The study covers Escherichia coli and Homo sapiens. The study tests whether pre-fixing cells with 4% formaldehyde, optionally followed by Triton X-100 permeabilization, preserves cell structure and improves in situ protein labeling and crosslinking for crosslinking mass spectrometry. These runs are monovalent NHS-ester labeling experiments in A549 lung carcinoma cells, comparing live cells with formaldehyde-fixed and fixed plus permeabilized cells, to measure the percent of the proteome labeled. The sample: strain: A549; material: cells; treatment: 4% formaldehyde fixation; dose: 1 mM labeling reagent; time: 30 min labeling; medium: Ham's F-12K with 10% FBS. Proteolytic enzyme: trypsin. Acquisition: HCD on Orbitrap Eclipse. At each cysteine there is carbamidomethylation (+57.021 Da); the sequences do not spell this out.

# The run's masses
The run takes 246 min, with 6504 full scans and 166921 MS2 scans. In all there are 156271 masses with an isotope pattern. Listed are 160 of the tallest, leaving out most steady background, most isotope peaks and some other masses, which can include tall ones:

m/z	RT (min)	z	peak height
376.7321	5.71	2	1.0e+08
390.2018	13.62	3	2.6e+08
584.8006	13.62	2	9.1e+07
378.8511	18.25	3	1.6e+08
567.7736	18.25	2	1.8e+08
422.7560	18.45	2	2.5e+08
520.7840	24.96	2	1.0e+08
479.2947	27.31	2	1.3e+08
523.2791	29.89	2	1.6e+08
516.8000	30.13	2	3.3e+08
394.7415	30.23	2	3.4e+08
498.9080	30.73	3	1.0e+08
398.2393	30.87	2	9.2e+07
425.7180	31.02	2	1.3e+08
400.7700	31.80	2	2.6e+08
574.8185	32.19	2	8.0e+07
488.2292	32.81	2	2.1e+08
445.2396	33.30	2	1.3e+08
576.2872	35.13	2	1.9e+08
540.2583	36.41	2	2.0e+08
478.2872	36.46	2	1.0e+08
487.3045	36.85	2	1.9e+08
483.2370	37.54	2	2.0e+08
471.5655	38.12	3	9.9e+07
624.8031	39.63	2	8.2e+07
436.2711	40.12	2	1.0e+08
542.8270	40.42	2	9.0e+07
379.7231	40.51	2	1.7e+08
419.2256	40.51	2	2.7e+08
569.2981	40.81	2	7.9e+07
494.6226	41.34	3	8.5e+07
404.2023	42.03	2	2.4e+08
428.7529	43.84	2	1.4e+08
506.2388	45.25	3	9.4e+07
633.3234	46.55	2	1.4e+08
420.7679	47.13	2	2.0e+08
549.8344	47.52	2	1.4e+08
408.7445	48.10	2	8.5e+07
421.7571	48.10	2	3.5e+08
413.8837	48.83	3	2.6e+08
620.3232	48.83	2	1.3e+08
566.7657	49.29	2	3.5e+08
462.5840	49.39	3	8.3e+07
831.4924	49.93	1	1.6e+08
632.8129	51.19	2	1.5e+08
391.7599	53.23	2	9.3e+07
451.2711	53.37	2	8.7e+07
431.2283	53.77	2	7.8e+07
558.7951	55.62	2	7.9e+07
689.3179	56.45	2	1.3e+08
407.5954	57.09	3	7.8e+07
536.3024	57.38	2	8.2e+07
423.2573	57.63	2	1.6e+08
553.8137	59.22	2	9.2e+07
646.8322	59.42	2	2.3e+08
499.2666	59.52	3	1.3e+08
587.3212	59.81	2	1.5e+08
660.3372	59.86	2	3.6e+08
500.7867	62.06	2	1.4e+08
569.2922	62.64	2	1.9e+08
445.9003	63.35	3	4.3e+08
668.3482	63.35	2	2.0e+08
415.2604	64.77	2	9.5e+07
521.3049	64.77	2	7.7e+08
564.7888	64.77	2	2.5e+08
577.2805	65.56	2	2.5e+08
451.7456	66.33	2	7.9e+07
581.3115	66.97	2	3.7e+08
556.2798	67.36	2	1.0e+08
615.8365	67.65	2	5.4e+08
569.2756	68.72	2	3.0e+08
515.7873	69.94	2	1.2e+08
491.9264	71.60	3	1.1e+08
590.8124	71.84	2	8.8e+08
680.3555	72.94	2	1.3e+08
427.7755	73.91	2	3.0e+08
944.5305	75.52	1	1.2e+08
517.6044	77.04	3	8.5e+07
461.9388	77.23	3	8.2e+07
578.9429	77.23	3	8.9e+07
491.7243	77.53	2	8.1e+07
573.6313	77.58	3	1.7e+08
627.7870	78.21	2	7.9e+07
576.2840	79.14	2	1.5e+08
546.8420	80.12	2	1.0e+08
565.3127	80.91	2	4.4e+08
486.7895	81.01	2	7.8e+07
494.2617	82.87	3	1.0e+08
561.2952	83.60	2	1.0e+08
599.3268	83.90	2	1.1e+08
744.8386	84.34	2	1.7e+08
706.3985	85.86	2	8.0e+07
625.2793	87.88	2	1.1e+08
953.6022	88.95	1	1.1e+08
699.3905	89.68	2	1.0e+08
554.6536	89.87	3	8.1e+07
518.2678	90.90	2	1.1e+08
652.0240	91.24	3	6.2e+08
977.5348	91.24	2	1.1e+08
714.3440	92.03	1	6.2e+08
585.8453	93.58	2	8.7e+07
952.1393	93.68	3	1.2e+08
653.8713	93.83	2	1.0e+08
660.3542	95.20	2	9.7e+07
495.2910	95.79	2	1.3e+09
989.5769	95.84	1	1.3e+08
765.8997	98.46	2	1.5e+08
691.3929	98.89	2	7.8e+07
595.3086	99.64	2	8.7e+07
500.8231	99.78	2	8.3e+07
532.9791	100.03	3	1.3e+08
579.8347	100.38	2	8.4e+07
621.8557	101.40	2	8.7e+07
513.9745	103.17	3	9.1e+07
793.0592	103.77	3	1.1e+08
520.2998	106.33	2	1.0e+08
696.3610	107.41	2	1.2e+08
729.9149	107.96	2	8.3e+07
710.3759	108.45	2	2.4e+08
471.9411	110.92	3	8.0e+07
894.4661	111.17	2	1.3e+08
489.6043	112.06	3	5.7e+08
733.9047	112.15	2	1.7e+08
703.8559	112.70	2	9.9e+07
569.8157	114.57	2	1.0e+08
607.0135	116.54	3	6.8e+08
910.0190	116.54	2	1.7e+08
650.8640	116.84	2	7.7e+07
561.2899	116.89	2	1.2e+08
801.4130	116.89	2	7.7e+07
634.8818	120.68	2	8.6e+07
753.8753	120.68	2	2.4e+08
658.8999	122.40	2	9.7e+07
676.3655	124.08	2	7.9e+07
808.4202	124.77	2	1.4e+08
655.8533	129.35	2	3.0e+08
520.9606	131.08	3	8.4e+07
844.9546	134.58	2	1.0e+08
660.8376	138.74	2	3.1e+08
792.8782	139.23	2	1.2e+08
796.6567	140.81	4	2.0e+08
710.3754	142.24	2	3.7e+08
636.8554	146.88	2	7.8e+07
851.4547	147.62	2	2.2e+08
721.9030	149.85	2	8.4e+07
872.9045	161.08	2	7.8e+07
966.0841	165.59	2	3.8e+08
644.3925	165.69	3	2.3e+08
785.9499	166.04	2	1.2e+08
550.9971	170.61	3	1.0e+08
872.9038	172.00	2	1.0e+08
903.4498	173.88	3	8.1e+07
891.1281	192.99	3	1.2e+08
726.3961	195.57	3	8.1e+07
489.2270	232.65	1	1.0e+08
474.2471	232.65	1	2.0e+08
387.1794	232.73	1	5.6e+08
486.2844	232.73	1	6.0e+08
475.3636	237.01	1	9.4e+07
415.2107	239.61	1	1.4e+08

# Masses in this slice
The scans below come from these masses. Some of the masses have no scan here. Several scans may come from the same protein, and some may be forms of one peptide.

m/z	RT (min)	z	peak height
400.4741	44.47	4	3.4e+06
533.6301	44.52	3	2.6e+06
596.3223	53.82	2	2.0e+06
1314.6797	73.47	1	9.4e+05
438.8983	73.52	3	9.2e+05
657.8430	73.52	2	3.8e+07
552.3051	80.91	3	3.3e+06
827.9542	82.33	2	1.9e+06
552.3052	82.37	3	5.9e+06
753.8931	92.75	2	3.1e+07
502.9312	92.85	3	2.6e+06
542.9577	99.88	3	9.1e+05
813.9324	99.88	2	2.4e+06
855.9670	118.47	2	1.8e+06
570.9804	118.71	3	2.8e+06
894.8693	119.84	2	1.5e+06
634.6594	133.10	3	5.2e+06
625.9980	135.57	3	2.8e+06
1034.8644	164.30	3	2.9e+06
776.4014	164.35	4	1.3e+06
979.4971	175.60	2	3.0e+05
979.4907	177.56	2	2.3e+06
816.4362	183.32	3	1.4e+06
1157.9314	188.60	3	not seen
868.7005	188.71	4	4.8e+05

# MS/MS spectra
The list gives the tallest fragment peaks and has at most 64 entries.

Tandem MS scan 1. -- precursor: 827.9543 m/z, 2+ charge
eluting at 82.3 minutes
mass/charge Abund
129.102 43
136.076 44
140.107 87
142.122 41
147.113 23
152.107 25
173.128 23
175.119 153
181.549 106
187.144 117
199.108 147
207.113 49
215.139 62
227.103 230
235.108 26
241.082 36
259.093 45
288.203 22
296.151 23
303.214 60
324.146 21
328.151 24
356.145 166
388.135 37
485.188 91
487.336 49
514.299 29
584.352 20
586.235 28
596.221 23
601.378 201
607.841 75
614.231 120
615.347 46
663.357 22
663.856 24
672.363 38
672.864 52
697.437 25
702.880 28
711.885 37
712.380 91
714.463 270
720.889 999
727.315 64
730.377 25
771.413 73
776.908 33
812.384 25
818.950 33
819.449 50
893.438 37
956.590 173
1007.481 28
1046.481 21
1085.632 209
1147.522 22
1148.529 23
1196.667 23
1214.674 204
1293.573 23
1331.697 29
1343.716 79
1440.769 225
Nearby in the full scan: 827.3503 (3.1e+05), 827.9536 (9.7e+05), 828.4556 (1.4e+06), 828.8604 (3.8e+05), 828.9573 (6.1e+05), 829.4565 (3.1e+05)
Putative peptide: LTPEEEEILNK[Propionyl]KR
Reliability: 85%
Could also be: n/a
Identified fragments: 175.119 (y(1)), 187.144 (a(2)), 199.108 (int. TP), 215.139 (b(2)), 227.103 (int. PE), 241.082 (int. EE-18), 259.093 (int. EE), 303.214 (y(2)), 328.151 (int. TPE), 356.145 (int. PEE), 388.135 (int. EEE), 485.188 (int. PEEE), 487.336 (y(3)), 584.352 (y(4)-17), 601.378 (y(4)), 607.841 (y(9)^2), 614.231 (int. PEEEE), 663.357 (y(10)-18^2), 663.856 (y(10)-17^2), 672.363 (y(10)^2), 672.864 (y(10)^2 isotope), 697.437 (y(5)-17), 711.885 (y(11)-18^2), 712.380 (y(11)-17^2), 714.463 (y(5)), 720.889 (y(11)^2), 727.315 (int. PEEEEI), 771.413 (y(12)^2), 818.950 (prec-18^2), 819.449 (prec-17^2), 956.590 (y(7)), 1085.632 (y(8)), 1196.667 (y(9)-18), 1214.674 (y(9)), 1343.716 (y(10)), 1440.769 (y(11))

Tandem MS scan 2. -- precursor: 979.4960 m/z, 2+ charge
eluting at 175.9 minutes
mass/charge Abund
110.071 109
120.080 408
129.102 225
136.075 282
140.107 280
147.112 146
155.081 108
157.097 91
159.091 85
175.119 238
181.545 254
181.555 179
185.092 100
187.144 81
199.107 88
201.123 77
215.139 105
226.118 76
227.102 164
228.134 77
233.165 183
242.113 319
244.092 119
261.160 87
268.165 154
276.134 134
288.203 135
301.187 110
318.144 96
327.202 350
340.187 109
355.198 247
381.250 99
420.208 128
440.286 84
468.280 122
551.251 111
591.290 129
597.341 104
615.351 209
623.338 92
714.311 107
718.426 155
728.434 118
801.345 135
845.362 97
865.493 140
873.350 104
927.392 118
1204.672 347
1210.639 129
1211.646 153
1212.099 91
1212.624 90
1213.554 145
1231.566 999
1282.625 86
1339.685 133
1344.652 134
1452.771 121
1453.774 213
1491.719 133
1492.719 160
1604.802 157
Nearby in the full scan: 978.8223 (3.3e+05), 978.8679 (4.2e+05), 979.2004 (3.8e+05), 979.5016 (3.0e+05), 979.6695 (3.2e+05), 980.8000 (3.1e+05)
Putative peptide: ADGYVLEGK[Propionyl]ELEFYLR
Reliability: 35%
Could also be: n/a
Identified fragments: 120.080 (imm(F)), 136.075 (imm(Y)), 175.119 (y(1)), 244.092 (b(3)), 288.203 (y(2)), 1210.639 (y(9)), 1211.646 (y(9) isotope), 1339.685 (y(10)), 1452.771 (y(11)), 1453.774 (y(11) isotope)

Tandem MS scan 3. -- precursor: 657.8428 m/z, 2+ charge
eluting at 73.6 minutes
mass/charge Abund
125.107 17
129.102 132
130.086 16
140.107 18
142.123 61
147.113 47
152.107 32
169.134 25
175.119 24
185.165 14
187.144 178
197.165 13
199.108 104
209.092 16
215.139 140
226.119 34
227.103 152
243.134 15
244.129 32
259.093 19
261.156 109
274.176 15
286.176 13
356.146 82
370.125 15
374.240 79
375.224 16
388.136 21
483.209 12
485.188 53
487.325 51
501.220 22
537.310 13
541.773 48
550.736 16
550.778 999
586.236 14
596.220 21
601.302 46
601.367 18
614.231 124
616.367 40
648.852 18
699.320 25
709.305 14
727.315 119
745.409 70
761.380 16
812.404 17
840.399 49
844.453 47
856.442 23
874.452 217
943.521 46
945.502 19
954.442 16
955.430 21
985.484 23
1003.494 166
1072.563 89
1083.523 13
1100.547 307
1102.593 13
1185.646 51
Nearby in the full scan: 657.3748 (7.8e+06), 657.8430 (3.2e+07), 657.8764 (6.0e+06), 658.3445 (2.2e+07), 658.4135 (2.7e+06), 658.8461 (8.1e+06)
Relative to scan 1, the neutral mass is about 340.22 Da lighter. Shared peaks include scan 1's b(2). Shifted by that mass: that scan's y(3) to 147.113 (y(1) here), y(4) to 261.156 (y(2) here), y(5) to 374.240 (y(3) here), y(7) to 616.367 (y(5) here), y(8) to 745.409 (y(6) here).
Putative peptide: LTPEEEEILNK
Reliability: 99%
Could also be: n/a
Identified fragments: 129.102 (y(1)-18), 130.086 (y(1)-17), 147.113 (y(1)), 187.144 (a(2)), 199.108 (int. TP), 209.092 (int. PE-18), 215.139 (b(2)), 227.103 (int. PE), 243.134 (int. EI), 244.129 (y(2)-17), 259.093 (int. EE), 261.156 (y(2)), 356.146 (int. PEE), 370.125 (int. EEE-18), 374.240 (y(3)), 388.136 (int. EEE), 485.188 (int. PEEE), 487.325 (y(4)), 501.220 (int. EEEI), 541.773 (y(9)-18^2), 550.778 (y(9)^2), 601.302 (y(10)^2), 614.231 (int. PEEEE), 616.367 (y(5)), 699.320 (b(6)), 727.315 (int. PEEEEI), 745.409 (y(6)), 856.442 (y(7)-18), 874.452 (y(7)), 985.484 (y(8)-18), 1003.494 (y(8)), 1083.523 (y(9)-17), 1100.547 (y(9))
Looks chimeric with: KLEVNEAELLR [z=2] - 175.119 (y(1)), 601.367 (y(5)), 844.453 (y(7)), 943.521 (y(8)), 1072.563 (y(9)), 1185.646 (y(10))

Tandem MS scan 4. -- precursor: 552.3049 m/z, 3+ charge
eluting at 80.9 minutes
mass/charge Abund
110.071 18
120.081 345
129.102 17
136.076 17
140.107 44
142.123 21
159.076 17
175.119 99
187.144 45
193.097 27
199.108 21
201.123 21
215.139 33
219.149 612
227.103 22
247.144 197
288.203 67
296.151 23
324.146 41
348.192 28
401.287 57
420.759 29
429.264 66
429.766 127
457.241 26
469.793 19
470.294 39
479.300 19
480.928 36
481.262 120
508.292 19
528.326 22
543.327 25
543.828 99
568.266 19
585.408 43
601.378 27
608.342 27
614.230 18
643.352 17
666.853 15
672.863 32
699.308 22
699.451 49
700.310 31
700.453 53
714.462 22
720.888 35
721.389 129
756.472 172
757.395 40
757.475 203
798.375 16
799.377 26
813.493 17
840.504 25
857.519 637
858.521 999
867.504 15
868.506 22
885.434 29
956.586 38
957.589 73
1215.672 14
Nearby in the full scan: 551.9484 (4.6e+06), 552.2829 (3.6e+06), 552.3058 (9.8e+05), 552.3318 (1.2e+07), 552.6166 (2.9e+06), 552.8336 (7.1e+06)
Putative peptide: LTPEEEEILNK[Propionyl]KR
Reliability: 20%
Could also be: LTPEEEEILNKK[Propionyl]R (confidence 15%)
Too few site-determining ions to place the modification firmly.
Identified fragments (best match): 175.119 (y(1)), 187.144 (a(2)), 215.139 (b(2)), 469.793 (y(7)-18^2), 480.928 (y(11)^3), 601.378 (y(4)), 714.462 (y(5)), 720.888 (y(11)^2), 956.586 (y(7))

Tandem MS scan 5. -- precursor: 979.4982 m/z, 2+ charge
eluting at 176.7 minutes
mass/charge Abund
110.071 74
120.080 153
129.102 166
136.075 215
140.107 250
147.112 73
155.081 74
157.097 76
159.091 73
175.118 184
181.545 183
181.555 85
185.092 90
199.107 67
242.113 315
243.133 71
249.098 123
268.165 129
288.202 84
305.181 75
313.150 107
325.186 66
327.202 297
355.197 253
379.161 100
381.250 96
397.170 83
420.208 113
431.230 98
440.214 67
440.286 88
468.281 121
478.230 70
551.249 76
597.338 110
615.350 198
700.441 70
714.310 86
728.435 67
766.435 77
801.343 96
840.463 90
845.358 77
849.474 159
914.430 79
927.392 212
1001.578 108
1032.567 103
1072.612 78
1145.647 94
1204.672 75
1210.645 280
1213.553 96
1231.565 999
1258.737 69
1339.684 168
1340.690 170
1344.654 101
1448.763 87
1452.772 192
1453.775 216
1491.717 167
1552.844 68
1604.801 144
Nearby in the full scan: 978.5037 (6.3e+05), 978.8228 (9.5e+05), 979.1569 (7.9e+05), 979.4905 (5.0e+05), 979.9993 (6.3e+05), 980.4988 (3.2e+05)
Putative peptide: ADGYVLEGK[Propionyl]ELEFYLR
Reliability: 40%
Could also be: n/a
Identified fragments: 120.080 (imm(F)), 136.075 (imm(Y)), 175.118 (y(1)), 288.202 (y(2)), 840.463 (y(6)), 1210.645 (y(9)), 1339.684 (y(10)), 1340.690 (y(10) isotope), 1452.772 (y(11)), 1453.775 (y(11) isotope)

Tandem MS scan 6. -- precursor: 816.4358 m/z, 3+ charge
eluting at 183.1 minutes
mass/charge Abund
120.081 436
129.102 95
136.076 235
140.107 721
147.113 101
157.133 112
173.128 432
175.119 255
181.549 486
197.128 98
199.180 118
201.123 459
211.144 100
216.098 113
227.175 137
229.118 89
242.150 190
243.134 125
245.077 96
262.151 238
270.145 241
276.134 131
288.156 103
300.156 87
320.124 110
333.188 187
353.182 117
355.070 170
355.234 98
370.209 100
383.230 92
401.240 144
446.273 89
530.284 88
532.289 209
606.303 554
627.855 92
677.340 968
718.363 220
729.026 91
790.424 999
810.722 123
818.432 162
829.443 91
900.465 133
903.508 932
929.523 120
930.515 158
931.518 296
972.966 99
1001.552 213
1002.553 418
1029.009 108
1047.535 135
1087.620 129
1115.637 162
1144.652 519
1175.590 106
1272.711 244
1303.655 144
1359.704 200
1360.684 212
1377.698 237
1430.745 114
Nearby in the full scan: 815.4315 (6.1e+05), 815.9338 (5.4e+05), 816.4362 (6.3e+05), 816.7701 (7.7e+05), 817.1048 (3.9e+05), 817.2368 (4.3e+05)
Putative peptide: ISSLLEEQFQQGK[Propionyl]LLACIASR
Reliability: 90%
Could also be: n/a
Identified fragments: 120.081 (imm(F)), 173.128 (a(2)), 175.119 (y(1)), 199.180 (int. LL-28), 201.123 (b(2)), 227.175 (int. LL), 242.150 (int. GK[Propionyl]), 243.134 (int. LE), 262.151 (y(2)), 270.145 (b(3)-18), 276.134 (int. QF), 288.156 (b(3)), 333.188 (y(3)), 355.234 (int. GK[Propionyl]L), 370.209 (int. QGK[Propionyl]), 383.230 (b(4)-18), 401.240 (b(4)), 446.273 (y(4)), 606.303 (y(5)), 627.855 (y(11)-18^2), 677.340 (y(6)), 790.424 (y(7)), 829.443 (b(14)^2), 900.465 (b(8)), 903.508 (y(8)), 1047.535 (b(9)), 1087.620 (y(9)), 1144.652 (y(10)), 1175.590 (b(10)), 1272.711 (y(11)), 1303.655 (b(11)), 1360.684 (b(12))

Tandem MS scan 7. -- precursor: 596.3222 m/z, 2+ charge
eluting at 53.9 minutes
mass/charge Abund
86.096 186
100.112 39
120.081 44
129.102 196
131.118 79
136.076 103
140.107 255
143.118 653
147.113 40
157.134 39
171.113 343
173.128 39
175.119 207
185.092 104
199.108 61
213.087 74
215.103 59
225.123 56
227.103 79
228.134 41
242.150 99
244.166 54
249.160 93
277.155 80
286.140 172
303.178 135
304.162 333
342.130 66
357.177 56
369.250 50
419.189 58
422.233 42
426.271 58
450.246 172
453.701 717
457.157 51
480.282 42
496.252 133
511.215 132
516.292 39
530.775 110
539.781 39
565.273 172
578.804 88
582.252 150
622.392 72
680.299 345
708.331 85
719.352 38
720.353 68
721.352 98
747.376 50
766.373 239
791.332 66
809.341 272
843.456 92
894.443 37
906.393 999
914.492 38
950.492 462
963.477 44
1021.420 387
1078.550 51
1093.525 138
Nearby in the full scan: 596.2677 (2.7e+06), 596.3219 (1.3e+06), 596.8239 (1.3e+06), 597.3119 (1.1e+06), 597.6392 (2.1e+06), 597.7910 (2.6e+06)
Putative peptide: IQK[Propionyl]K[Propionyl]YDER
Reliability: 90%
Could also be: n/a
Identified fragments: 86.096 (imm(L/I)), 136.076 (imm(Y)), 175.119 (y(1)), 225.123 (b(2)-17), 242.150 (b(2)), 304.162 (y(2)), 419.189 (y(3)), 426.271 (b(3)), 530.775 (y(7)-18^2), 539.781 (y(7)^2), 582.252 (y(4)), 766.373 (y(5)), 950.492 (y(6)), 1078.550 (y(7))

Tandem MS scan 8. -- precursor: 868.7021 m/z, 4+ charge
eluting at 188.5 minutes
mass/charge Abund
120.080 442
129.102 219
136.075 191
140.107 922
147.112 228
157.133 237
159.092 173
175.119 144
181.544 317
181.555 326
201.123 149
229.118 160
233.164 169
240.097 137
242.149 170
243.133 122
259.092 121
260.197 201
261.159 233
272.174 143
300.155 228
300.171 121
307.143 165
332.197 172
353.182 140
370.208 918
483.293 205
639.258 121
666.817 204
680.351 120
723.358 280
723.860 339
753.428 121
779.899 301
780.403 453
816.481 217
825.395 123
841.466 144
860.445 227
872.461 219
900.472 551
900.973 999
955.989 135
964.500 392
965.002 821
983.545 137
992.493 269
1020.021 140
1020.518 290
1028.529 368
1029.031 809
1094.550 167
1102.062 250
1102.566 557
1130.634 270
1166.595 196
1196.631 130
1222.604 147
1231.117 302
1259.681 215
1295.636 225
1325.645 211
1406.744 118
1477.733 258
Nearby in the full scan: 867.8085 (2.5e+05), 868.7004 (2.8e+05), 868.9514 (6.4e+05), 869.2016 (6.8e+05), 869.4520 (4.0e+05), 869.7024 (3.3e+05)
Putative peptide: NAK[Propionyl]ISSLLEEQFQQGK[Propionyl]LLACIASRPGQCGR
Reliability: 40%
Could also be: n/a
Identified fragments: 120.080 (imm(F)), 175.119 (y(1)), 242.149 (b(4)^2), 353.182 (b(3)-17), 370.208 (b(3)), 483.293 (b(4)), 666.817 (y(12)^2), 723.358 (y(13)^2), 723.860 (y(13)^2 isotope), 779.899 (y(14)^2), 780.403 (y(14)^2 isotope), 900.472 (y(16)^2), 900.973 (y(16)^2 isotope), 955.989 (y(17)-17^2), 964.500 (y(17)^2), 965.002 (y(17)^2 isotope), 1020.021 (y(18)-17^2), 1020.518 (y(18)-17^2 isotope), 1028.529 (y(18)^2), 1029.031 (y(18)^2 isotope), 1102.062 (y(19)^2), 1102.566 (y(19)^2 isotope)

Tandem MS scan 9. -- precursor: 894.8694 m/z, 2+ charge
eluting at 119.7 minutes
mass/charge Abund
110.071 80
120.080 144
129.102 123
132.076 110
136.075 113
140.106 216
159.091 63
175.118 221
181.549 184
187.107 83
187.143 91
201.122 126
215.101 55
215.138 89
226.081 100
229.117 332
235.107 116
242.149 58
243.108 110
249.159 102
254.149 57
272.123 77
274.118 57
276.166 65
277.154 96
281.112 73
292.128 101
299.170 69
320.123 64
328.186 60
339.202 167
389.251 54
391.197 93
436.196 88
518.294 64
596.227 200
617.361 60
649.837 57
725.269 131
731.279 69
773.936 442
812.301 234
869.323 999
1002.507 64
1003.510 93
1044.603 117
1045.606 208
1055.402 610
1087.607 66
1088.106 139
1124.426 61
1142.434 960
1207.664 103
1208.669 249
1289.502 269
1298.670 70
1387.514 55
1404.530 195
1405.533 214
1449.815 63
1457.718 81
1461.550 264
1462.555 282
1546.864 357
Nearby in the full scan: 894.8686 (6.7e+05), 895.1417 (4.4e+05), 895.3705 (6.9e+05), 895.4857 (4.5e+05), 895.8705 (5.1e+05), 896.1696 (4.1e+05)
Putative peptide: LDVGN[Deamidated]FSWGSECCTR
Reliability: 99%
Could also be: n/a
Identified fragments: 120.080 (imm(F)), 159.091 (imm(W)), 175.118 (y(1)), 187.107 (int. DV-28), 201.122 (a(2)), 215.101 (int. DV), 229.117 (b(2)), 235.107 (int. FS), 272.123 (int. DVG), 274.118 (int. SW), 276.166 (y(2)), 320.123 (int. GN[Deamidated]F), 328.186 (b(3)), 436.196 (y(3)), 596.227 (y(4)), 725.269 (y(5)), 731.279 (y(12)^2), 812.301 (y(6)), 869.323 (y(7)), 1055.402 (y(8)), 1124.426 (y(9)-18), 1142.434 (y(9)), 1289.502 (y(10)), 1387.514 (y(11)-17), 1404.530 (y(11)), 1405.533 (y(11) isotope), 1461.550 (y(12)), 1462.555 (y(12) isotope)

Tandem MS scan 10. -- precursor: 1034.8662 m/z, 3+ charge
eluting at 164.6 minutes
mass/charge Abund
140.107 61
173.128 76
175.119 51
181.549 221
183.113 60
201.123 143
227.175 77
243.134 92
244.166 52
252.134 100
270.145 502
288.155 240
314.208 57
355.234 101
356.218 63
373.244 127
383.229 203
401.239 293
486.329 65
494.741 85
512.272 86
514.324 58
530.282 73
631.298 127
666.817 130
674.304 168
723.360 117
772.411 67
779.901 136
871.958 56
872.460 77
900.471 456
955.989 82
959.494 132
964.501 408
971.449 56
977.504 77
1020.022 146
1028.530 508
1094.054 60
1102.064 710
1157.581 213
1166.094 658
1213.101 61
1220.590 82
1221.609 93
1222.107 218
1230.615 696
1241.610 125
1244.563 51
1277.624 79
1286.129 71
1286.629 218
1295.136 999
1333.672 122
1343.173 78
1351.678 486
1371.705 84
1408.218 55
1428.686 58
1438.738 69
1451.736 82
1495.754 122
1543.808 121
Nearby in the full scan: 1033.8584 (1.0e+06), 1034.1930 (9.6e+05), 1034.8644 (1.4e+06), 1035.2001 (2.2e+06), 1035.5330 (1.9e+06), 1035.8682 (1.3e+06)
Against scan 6, this peptide measures about 655.29 Da heavier. The peaks in common include scan 6's b(2), b(3), b(4), b(8) and y(1).
Putative peptide: ISSLLEEQFQQGK[Propionyl]LLACIASRPGQCGR
Reliability: 90%
Could also be: n/a
Identified fragments: 173.128 (a(2)), 175.119 (y(1)), 183.113 (b(2)-18), 201.123 (b(2)), 227.175 (int. LL), 243.134 (int. LE), 270.145 (b(3)-18), 288.155 (b(3)), 314.208 (int. SLL), 355.234 (int. GK[Propionyl]L), 356.218 (int. LLE), 373.244 (a(4)), 383.229 (b(4)-18), 401.239 (b(4)), 486.329 (a(5)), 494.741 (y(9)^2), 514.324 (b(5)), 631.298 (y(11)^2), 666.817 (y(12)^2), 674.304 (y(6)), 723.360 (y(13)^2), 772.411 (b(7)), 779.901 (y(14)^2), 871.958 (y(15)^2), 872.460 (y(15)^2 isotope), 900.471 (b(8)), 955.989 (y(17)-17^2), 964.501 (y(17)^2), 971.449 (y(9)-17), 1020.022 (y(18)-17^2), 1028.530 (y(18)^2), 1102.064 (y(19)^2), 1157.581 (b(10)-18), 1166.094 (y(20)^2), 1221.609 (y(21)-18^2), 1222.107 (y(21)-17^2), 1230.615 (y(21)^2), 1244.563 (y(11)-17), 1286.129 (y(22)-18^2), 1286.629 (b(11)-17), 1295.136 (y(22)^2), 1343.173 (y(23)-17^2), 1351.678 (y(23)^2), 1408.218 (y(24)^2), 1428.686 (y(13)-17), 1451.736 (y(25)^2)

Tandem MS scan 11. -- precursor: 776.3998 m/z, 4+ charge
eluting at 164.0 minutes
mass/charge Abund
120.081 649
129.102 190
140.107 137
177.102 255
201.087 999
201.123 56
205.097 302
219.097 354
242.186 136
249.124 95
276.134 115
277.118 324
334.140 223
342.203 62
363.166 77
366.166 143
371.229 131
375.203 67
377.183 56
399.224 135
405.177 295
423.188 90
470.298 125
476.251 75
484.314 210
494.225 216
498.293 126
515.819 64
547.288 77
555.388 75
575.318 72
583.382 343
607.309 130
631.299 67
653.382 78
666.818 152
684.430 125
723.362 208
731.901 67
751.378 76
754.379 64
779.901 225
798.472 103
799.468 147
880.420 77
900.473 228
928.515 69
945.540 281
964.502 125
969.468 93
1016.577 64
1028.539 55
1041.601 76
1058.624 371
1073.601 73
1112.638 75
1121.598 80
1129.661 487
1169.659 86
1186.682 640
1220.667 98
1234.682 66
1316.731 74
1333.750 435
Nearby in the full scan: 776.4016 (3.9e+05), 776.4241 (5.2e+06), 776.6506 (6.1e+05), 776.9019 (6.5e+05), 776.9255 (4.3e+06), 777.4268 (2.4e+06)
Putative peptide: ISSLLEEQFQQGK[Propionyl]LLACIASRPGQCGR
Reliability: 30%
Could also be: n/a
Identified fragments: 120.081 (imm(F)), 201.123 (b(2)), 631.299 (y(11)^2), 666.818 (y(12)^2), 723.362 (y(13)^2), 779.901 (y(14)^2), 900.473 (b(8)), 964.502 (y(17)^2), 1028.539 (y(18)^2)

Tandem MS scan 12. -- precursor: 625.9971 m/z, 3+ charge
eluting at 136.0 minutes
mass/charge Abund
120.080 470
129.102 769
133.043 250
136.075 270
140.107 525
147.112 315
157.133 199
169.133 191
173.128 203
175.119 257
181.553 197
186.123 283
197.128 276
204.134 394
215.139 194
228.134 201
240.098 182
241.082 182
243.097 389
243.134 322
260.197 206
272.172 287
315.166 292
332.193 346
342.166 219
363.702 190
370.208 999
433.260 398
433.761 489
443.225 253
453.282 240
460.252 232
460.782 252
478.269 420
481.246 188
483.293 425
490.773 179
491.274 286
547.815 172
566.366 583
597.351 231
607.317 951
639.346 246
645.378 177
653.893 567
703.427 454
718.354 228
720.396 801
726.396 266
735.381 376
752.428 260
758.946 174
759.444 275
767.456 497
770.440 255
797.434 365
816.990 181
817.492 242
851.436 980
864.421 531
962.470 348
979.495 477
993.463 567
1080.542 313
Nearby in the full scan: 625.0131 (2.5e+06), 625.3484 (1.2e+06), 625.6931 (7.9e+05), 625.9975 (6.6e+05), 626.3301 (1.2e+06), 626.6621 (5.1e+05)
Putative peptide: NAK[Propionyl]ISSLLEEQFQQGK
Reliability: 90%
Could also be: n/a
Identified fragments: 120.080 (imm(F)), 129.102 (y(1)-18), 147.112 (y(1)), 186.123 (y(2)-18), 204.134 (y(2)), 315.166 (y(3)-17), 332.193 (y(3)), 370.208 (b(3)), 433.260 (b(8)-18^2), 443.225 (y(4)-17), 460.252 (y(4)), 483.293 (b(4)), 607.317 (y(5)), 639.346 (b(6)-18), 718.354 (y(6)-17), 735.381 (y(6)), 752.428 (b(7)-18), 770.440 (b(7)), 864.421 (y(7)), 993.463 (y(8))

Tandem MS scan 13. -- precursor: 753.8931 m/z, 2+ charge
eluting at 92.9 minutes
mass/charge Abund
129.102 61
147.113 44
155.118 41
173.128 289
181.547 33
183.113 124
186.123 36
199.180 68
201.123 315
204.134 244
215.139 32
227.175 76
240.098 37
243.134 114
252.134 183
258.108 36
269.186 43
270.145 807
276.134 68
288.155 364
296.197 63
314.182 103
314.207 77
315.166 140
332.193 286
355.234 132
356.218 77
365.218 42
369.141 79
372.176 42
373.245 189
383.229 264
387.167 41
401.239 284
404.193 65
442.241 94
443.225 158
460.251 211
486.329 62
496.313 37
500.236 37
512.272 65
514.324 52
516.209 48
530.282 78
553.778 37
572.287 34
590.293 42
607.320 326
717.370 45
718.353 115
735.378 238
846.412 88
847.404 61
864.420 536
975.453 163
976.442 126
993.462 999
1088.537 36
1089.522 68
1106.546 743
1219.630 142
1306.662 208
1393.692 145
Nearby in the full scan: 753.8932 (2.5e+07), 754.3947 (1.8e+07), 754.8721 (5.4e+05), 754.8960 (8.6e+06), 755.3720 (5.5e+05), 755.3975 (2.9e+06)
Against scan 12, this peptide measures about 369.20 Da lighter. Recurring here: that scan's y(1), y(2), y(3), y(4), y(5), y(6), y(7) and y(8). Shifted by that mass: that scan's b(7) to 401.239 (b(4) here).
Putative peptide: ISSLLEEQFQQGK
Reliability: 99%
Could also be: n/a
Identified fragments: 129.102 (y(1)-18), 147.113 (y(1)), 173.128 (a(2)), 183.113 (b(2)-18), 186.123 (y(2)-18), 199.180 (int. LL-28), 201.123 (b(2)), 204.134 (y(2)), 215.139 (int. LE-28), 227.175 (int. LL), 240.098 (int. EQ-18), 243.134 (int. LE), 258.108 (int. EQ), 270.145 (b(3)-18), 276.134 (int. QF), 288.155 (b(3)), 296.197 (int. SLL-18), 314.182 (y(3)-18), 314.207 (int. SLL), 315.166 (y(3)-17), 332.193 (y(3)), 356.218 (int. LLE), 372.176 (int. LEE), 373.245 (a(4)), 383.229 (b(4)-18), 401.239 (b(4)), 404.193 (int. QFQ), 442.241 (y(4)-18), 443.225 (y(4)-17), 460.251 (y(4)), 486.329 (a(5)), 496.313 (b(5)-18), 500.236 (int. LEEQ), 514.324 (b(5)), 553.778 (y(9)^2), 590.293 (y(5)-17), 607.320 (y(5)), 718.353 (y(6)-17), 735.378 (y(6)), 846.412 (y(7)-18), 864.420 (y(7)), 975.453 (y(8)-18), 976.442 (y(8)-17), 993.462 (y(8)), 1088.537 (y(9)-18), 1089.522 (y(9)-17), 1106.546 (y(9)), 1219.630 (y(10)), 1306.662 (y(11)), 1393.692 (y(12))

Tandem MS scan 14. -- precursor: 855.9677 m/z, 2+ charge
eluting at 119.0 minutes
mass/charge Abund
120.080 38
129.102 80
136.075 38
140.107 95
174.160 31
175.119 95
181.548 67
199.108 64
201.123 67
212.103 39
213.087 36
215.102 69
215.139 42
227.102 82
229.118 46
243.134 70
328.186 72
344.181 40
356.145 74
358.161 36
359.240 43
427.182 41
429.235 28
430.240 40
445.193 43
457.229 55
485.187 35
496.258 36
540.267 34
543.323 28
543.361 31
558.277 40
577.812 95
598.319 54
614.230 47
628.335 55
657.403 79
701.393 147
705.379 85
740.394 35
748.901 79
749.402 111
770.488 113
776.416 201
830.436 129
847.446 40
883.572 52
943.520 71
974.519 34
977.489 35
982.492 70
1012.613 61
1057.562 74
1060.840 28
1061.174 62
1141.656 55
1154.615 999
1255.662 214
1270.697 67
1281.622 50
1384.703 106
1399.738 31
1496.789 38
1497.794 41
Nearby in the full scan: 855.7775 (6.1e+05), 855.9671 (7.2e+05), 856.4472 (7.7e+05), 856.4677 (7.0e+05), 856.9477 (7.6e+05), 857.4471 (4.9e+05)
Against scan 1, the neutral mass is about 56.03 Da heavier. Shared peaks include that scan's b(2) and y(1). Moved by the same mass: that scan's y(2) to 359.240, y(3) to 543.361, y(4) to 657.403, y(5) to 770.488, y(7) to 1012.613.
Putative peptide: LTPEEEEILNK[Propionyl]K[Propionyl]R
Reliability: 90%
Could also be: n/a
Identified fragments: 175.119 (y(1)), 215.139 (b(2)), 359.240 (y(2)), 543.361 (y(3)), 657.403 (y(4)), 740.394 (y(11)-17^2), 748.901 (y(11)^2), 749.402 (y(11)^2 isotope), 770.488 (y(5)), 847.446 (prec-17^2), 883.572 (y(6)), 1012.613 (y(7)), 1141.656 (y(8)), 1270.697 (y(9)), 1399.738 (y(10)), 1496.789 (y(11)), 1497.794 (y(11) isotope)

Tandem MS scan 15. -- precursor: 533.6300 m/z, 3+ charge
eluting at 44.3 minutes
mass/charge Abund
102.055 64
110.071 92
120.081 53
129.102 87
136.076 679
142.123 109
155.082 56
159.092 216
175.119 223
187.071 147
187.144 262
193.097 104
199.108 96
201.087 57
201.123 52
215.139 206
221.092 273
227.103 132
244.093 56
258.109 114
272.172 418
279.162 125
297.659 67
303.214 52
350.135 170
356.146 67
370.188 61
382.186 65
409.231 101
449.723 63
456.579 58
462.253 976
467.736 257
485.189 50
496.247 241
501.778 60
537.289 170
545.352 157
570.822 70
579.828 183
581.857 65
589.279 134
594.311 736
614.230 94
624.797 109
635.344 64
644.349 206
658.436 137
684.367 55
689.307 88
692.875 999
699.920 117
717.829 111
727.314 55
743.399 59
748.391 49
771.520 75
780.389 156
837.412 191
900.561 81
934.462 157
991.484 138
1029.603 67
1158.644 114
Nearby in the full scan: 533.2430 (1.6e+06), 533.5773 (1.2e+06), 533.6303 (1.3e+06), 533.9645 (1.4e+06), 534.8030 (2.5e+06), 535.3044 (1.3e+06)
Relative to scan 1, the neutral mass is about 56.03 Da lighter. The peaks in common include that scan's b(2), y(1) and y(2). Moved by the same mass: scan 1's y(4) to 545.352, y(5) to 658.436, y(7) to 900.561, y(8) to 1029.603, y(9) to 1158.644.
Putative peptide: LTPEEEEILNKKR
Reliability: 99%
Could also be: n/a
Identified fragments: 102.055 (imm(E)), 175.119 (y(1)), 187.144 (a(2)), 215.139 (b(2)), 303.214 (y(2)), 356.146 (int. PEE), 462.253 (y(11)^3), 485.189 (int. PEEE), 545.352 (y(4)), 570.822 (y(9)-18^2), 579.828 (y(9)^2), 614.230 (int. PEEEE), 635.344 (y(10)-18^2), 644.349 (y(10)^2), 658.436 (y(5)), 684.367 (y(11)-17^2), 692.875 (y(11)^2), 727.314 (int. PEEEEI), 743.399 (y(12)^2), 771.520 (y(6)), 900.561 (y(7)), 1029.603 (y(8)), 1158.644 (y(9))
Looks chimeric with: YGEAGEGPGWGGAHPR [z=3] - 221.092 (b(2)), 272.172 (y(2)), 350.135 (b(3)), 409.231 (y(3)), 537.289 (y(5)), 594.311 (y(6)), 780.389 (y(7)), 837.412 (y(8)), 934.462 (y(9)), 991.484 (y(10))

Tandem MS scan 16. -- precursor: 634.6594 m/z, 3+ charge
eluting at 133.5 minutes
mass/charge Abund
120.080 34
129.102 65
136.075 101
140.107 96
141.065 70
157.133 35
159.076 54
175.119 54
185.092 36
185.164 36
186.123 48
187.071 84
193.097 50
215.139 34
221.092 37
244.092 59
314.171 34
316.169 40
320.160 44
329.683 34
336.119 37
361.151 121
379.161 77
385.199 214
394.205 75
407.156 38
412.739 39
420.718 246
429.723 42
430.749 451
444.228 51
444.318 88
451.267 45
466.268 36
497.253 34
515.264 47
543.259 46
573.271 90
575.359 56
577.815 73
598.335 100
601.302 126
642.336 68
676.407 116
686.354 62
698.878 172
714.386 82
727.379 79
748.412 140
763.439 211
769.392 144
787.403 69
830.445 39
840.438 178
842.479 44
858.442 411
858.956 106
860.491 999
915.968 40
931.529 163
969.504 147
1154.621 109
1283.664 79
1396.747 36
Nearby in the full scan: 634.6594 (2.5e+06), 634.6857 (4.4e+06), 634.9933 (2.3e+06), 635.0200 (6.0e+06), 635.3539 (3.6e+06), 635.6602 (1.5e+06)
Putative peptide: ADGYVLEGKELEFYLR
Reliability: 99%
Could also be: n/a
Identified fragments: 120.080 (imm(F)), 136.075 (imm(Y)), 159.076 (a(2)), 175.119 (y(1)), 187.071 (b(2)), 244.092 (b(3)), 320.160 (int. GYV), 336.119 (int. DGY), 379.161 (a(4)), 407.156 (b(4)), 451.267 (y(3)), 577.815 (y(9)^2), 598.335 (y(4)), 601.302 (b(6)-18), 642.336 (y(10)^2), 698.878 (y(11)^2), 727.379 (y(5)), 748.412 (y(12)^2), 915.968 (y(15)^2), 969.504 (y(7)), 1154.621 (y(9)), 1283.664 (y(10)), 1396.747 (y(11))

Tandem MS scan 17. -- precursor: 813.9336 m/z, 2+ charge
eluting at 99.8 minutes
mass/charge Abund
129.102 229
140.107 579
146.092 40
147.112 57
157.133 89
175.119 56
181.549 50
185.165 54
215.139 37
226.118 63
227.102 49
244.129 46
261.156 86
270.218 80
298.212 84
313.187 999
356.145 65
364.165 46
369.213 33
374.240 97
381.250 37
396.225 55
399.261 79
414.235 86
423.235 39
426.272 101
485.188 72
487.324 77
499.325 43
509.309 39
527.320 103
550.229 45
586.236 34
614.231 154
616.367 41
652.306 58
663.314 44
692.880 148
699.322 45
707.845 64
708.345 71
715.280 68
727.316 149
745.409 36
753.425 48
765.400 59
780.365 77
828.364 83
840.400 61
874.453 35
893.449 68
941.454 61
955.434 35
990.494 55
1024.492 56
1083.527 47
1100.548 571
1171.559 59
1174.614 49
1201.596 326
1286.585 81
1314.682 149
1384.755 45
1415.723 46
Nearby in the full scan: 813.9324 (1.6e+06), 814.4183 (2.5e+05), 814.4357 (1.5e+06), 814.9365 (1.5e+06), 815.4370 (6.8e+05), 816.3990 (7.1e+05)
Relative to scan 3, this peptide measures about 312.18 Da heavier. Shared peaks include that scan's y(1), y(2), y(3), y(4), y(5), y(6), y(7) and y(9). Moved by the same mass: that scan's b(2) to 527.320 (b(5) here).
Putative peptide: GAK[Propionyl]LTPEEEEILNK
Reliability: 90%
Could also be: n/a
Identified fragments: 129.102 (y(1)-18), 147.112 (y(1)), 215.139 (int. LT), 227.102 (int. PE), 244.129 (y(2)-17), 261.156 (y(2)), 270.218 (int. K[Propionyl]L-28), 298.212 (int. K[Propionyl]L), 313.187 (b(3)), 356.145 (int. PEE), 374.240 (y(3)), 381.250 (int. K[Propionyl]LT-18), 399.261 (int. K[Propionyl]LT), 426.272 (b(4)), 485.188 (int. PEEE), 487.324 (y(4)), 499.325 (a(5)), 509.309 (b(5)-18), 527.320 (b(5)), 614.231 (int. PEEEE), 616.367 (y(5)), 727.316 (int. PEEEEI), 745.409 (y(6)), 874.453 (y(7)), 1083.527 (y(9)-17), 1100.548 (y(9)), 1201.596 (y(10)), 1314.682 (y(11))

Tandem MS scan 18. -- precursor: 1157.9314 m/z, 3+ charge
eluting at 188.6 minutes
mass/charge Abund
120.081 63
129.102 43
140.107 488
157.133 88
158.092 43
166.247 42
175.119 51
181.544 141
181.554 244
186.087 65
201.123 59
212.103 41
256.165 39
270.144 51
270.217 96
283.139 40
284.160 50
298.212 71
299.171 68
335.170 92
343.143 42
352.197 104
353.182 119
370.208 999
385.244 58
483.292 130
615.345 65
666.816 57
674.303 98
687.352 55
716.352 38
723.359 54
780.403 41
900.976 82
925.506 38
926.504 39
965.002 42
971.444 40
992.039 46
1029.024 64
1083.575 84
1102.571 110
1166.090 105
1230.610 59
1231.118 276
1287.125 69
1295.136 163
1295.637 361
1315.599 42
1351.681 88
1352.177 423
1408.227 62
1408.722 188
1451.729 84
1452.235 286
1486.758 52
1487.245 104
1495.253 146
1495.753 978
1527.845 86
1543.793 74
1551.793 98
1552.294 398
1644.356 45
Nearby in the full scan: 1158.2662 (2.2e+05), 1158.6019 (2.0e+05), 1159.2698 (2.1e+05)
Putative peptide: NAK[Propionyl]ISSLLEEQFQQGK[Propionyl]LLACIASRPGQCGR
Reliability: 40%
Could also be: n/a
Identified fragments: 120.081 (imm(F)), 158.092 (a(2)), 175.119 (y(1)), 186.087 (b(2)), 283.139 (int. PGQ), 298.212 (int. LLA), 352.197 (b(3)-18), 353.182 (b(3)-17), 370.208 (b(3)), 385.244 (int. K[Propionyl]IS), 483.292 (b(4)), 666.816 (y(12)^2), 674.303 (y(6)), 723.359 (y(13)^2), 971.444 (y(9)-17), 1166.090 (y(20)^2), 1230.610 (y(21)^2), 1295.136 (y(22)^2), 1295.637 (y(22)^2 isotope), 1315.599 (y(12)-17), 1351.681 (y(23)^2), 1408.227 (y(24)^2), 1408.722 (y(24)^2 isotope), 1451.729 (y(25)^2), 1495.253 (y(26)^2), 1551.793 (y(27)^2)

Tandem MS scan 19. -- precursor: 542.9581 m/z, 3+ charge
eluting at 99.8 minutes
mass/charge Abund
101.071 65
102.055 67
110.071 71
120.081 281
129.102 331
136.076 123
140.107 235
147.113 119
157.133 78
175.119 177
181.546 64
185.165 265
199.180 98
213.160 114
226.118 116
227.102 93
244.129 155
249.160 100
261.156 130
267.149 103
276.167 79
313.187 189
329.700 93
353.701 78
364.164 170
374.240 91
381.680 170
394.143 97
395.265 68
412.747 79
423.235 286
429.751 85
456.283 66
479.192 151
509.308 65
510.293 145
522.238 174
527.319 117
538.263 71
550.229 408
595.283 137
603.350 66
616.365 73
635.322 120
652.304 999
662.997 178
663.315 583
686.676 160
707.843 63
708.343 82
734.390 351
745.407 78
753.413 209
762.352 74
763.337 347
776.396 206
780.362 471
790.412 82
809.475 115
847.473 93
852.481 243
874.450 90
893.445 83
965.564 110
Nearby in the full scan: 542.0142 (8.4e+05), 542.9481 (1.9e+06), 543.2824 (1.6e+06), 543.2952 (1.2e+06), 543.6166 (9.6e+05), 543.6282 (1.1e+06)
Putative peptide: GAK[Propionyl]LTPEEEEILNK
Reliability: 35%
Could also be: n/a
Identified fragments: 101.071 (a(2)), 102.055 (imm(E)), 129.102 (y(1)-18), 147.113 (y(1)), 244.129 (y(2)-17), 261.156 (y(2)), 313.187 (b(3)), 374.240 (y(3)), 509.308 (b(5)-18), 510.293 (b(5)-17), 527.319 (b(5)), 616.365 (y(5)), 745.407 (y(6)), 753.413 (b(7)), 874.450 (y(7))

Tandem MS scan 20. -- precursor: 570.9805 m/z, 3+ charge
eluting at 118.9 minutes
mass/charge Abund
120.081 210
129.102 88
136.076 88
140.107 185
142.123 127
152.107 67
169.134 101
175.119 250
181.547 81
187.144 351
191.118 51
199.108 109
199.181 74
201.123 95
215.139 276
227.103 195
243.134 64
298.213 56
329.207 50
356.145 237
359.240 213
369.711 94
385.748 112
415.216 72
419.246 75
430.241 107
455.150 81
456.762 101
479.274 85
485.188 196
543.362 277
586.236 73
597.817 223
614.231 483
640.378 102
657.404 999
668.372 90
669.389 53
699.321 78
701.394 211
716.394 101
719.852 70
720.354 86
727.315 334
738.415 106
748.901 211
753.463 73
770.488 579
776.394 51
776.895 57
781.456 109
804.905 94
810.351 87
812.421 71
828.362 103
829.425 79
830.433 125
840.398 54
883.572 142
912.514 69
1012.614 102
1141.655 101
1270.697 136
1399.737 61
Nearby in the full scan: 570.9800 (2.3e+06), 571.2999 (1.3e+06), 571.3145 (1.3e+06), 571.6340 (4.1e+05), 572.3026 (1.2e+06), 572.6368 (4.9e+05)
The same neutral mass as scan 14, in a different charge state and at about the same time. Recurring here: scan 14's y(4), y(5), y(6), y(7), y(8), y(9), y(10) and y(11)^2.
Putative peptide: LTPEEEEILNK[Propionyl]K[Propionyl]R
Reliability: 90%
Could also be: n/a
Identified fragments: 175.119 (y(1)), 187.144 (a(2)), 199.108 (int. TP), 215.139 (b(2)), 227.103 (int. PE), 243.134 (int. EI), 329.207 (y(4)^2), 356.145 (int. PEE), 359.240 (y(2)), 385.748 (y(5)^2), 485.188 (int. PEEE), 543.362 (y(3)), 614.231 (int. PEEEE), 640.378 (y(4)-17), 657.404 (y(4)), 699.321 (b(6)), 727.315 (int. PEEEEI), 748.901 (y(11)^2), 753.463 (y(5)-17), 770.488 (y(5)), 810.351 (b(7)-18), 828.362 (b(7)), 883.572 (y(6)), 1012.614 (y(7)), 1141.655 (y(8)), 1270.697 (y(9)), 1399.737 (y(10))

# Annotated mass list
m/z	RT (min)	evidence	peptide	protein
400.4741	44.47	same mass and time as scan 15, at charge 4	LTPEEEEILNKKR	RPS8
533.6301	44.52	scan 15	LTPEEEEILNKKR	RPS8
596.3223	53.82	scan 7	IQK[Propionyl]K[Propionyl]YDER	RPS8
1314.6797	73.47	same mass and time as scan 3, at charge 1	LTPEEEEILNK	RPS8
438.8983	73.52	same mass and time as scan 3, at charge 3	LTPEEEEILNK	RPS8
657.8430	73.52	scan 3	LTPEEEEILNK	RPS8
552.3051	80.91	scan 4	LTPEEEEILNK[Propionyl]KR (only a guess)	RPS8, if the peptide is right
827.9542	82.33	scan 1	LTPEEEEILNK[Propionyl]KR	RPS8
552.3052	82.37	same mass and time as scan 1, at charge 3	LTPEEEEILNK[Propionyl]KR	RPS8
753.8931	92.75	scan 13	ISSLLEEQFQQGK	RPS8
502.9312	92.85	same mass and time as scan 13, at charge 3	ISSLLEEQFQQGK	RPS8
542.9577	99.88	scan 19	GAK[Propionyl]LTPEEEEILNK (only a guess)	RPS8, if the peptide is right
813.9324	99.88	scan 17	GAK[Propionyl]LTPEEEEILNK	RPS8
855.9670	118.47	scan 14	LTPEEEEILNK[Propionyl]K[Propionyl]R	RPS8
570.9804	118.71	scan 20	LTPEEEEILNK[Propionyl]K[Propionyl]R	RPS8
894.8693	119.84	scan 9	LDVGN[Deamidated]FSWGSECCTR	RPS8
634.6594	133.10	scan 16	ADGYVLEGKELEFYLR	RPS8
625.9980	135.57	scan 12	NAK[Propionyl]ISSLLEEQFQQGK	RPS8
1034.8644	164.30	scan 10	ISSLLEEQFQQGK[Propionyl]LLACIASRPGQCGR	RPS8
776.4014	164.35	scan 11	ISSLLEEQFQQGK[Propionyl]LLACIASRPGQCGR (only a guess)	RPS8, if the peptide is right
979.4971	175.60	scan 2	ADGYVLEGK[Propionyl]ELEFYLR (only a guess)	RPS8, if the peptide is right
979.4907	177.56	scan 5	ADGYVLEGK[Propionyl]ELEFYLR (only a guess)	RPS8, if the peptide is right
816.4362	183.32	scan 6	ISSLLEEQFQQGK[Propionyl]LLACIASR	RPS8
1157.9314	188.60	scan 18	NAK[Propionyl]ISSLLEEQFQQGK[Propionyl]LLACIASRPGQCGR (only a guess)	RPS8, if the peptide is right
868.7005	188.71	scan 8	NAK[Propionyl]ISSLLEEQFQQGK[Propionyl]LLACIASRPGQCGR (only a guess)	RPS8, if the peptide is right

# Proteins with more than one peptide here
- Scans 1, 3, 6, 7, 9, 10, 12, 13, 14, 15, 16, 17 and 20: 10 peptides of Small ribosomal subunit protein eS8 (RPS8, P62241). These scans cover residues 60-74, 126-141, 145-152 and 155-200 of its 208 residues. Scans 2, 4, 5, 8, 11, 18 and 19 may belong here too.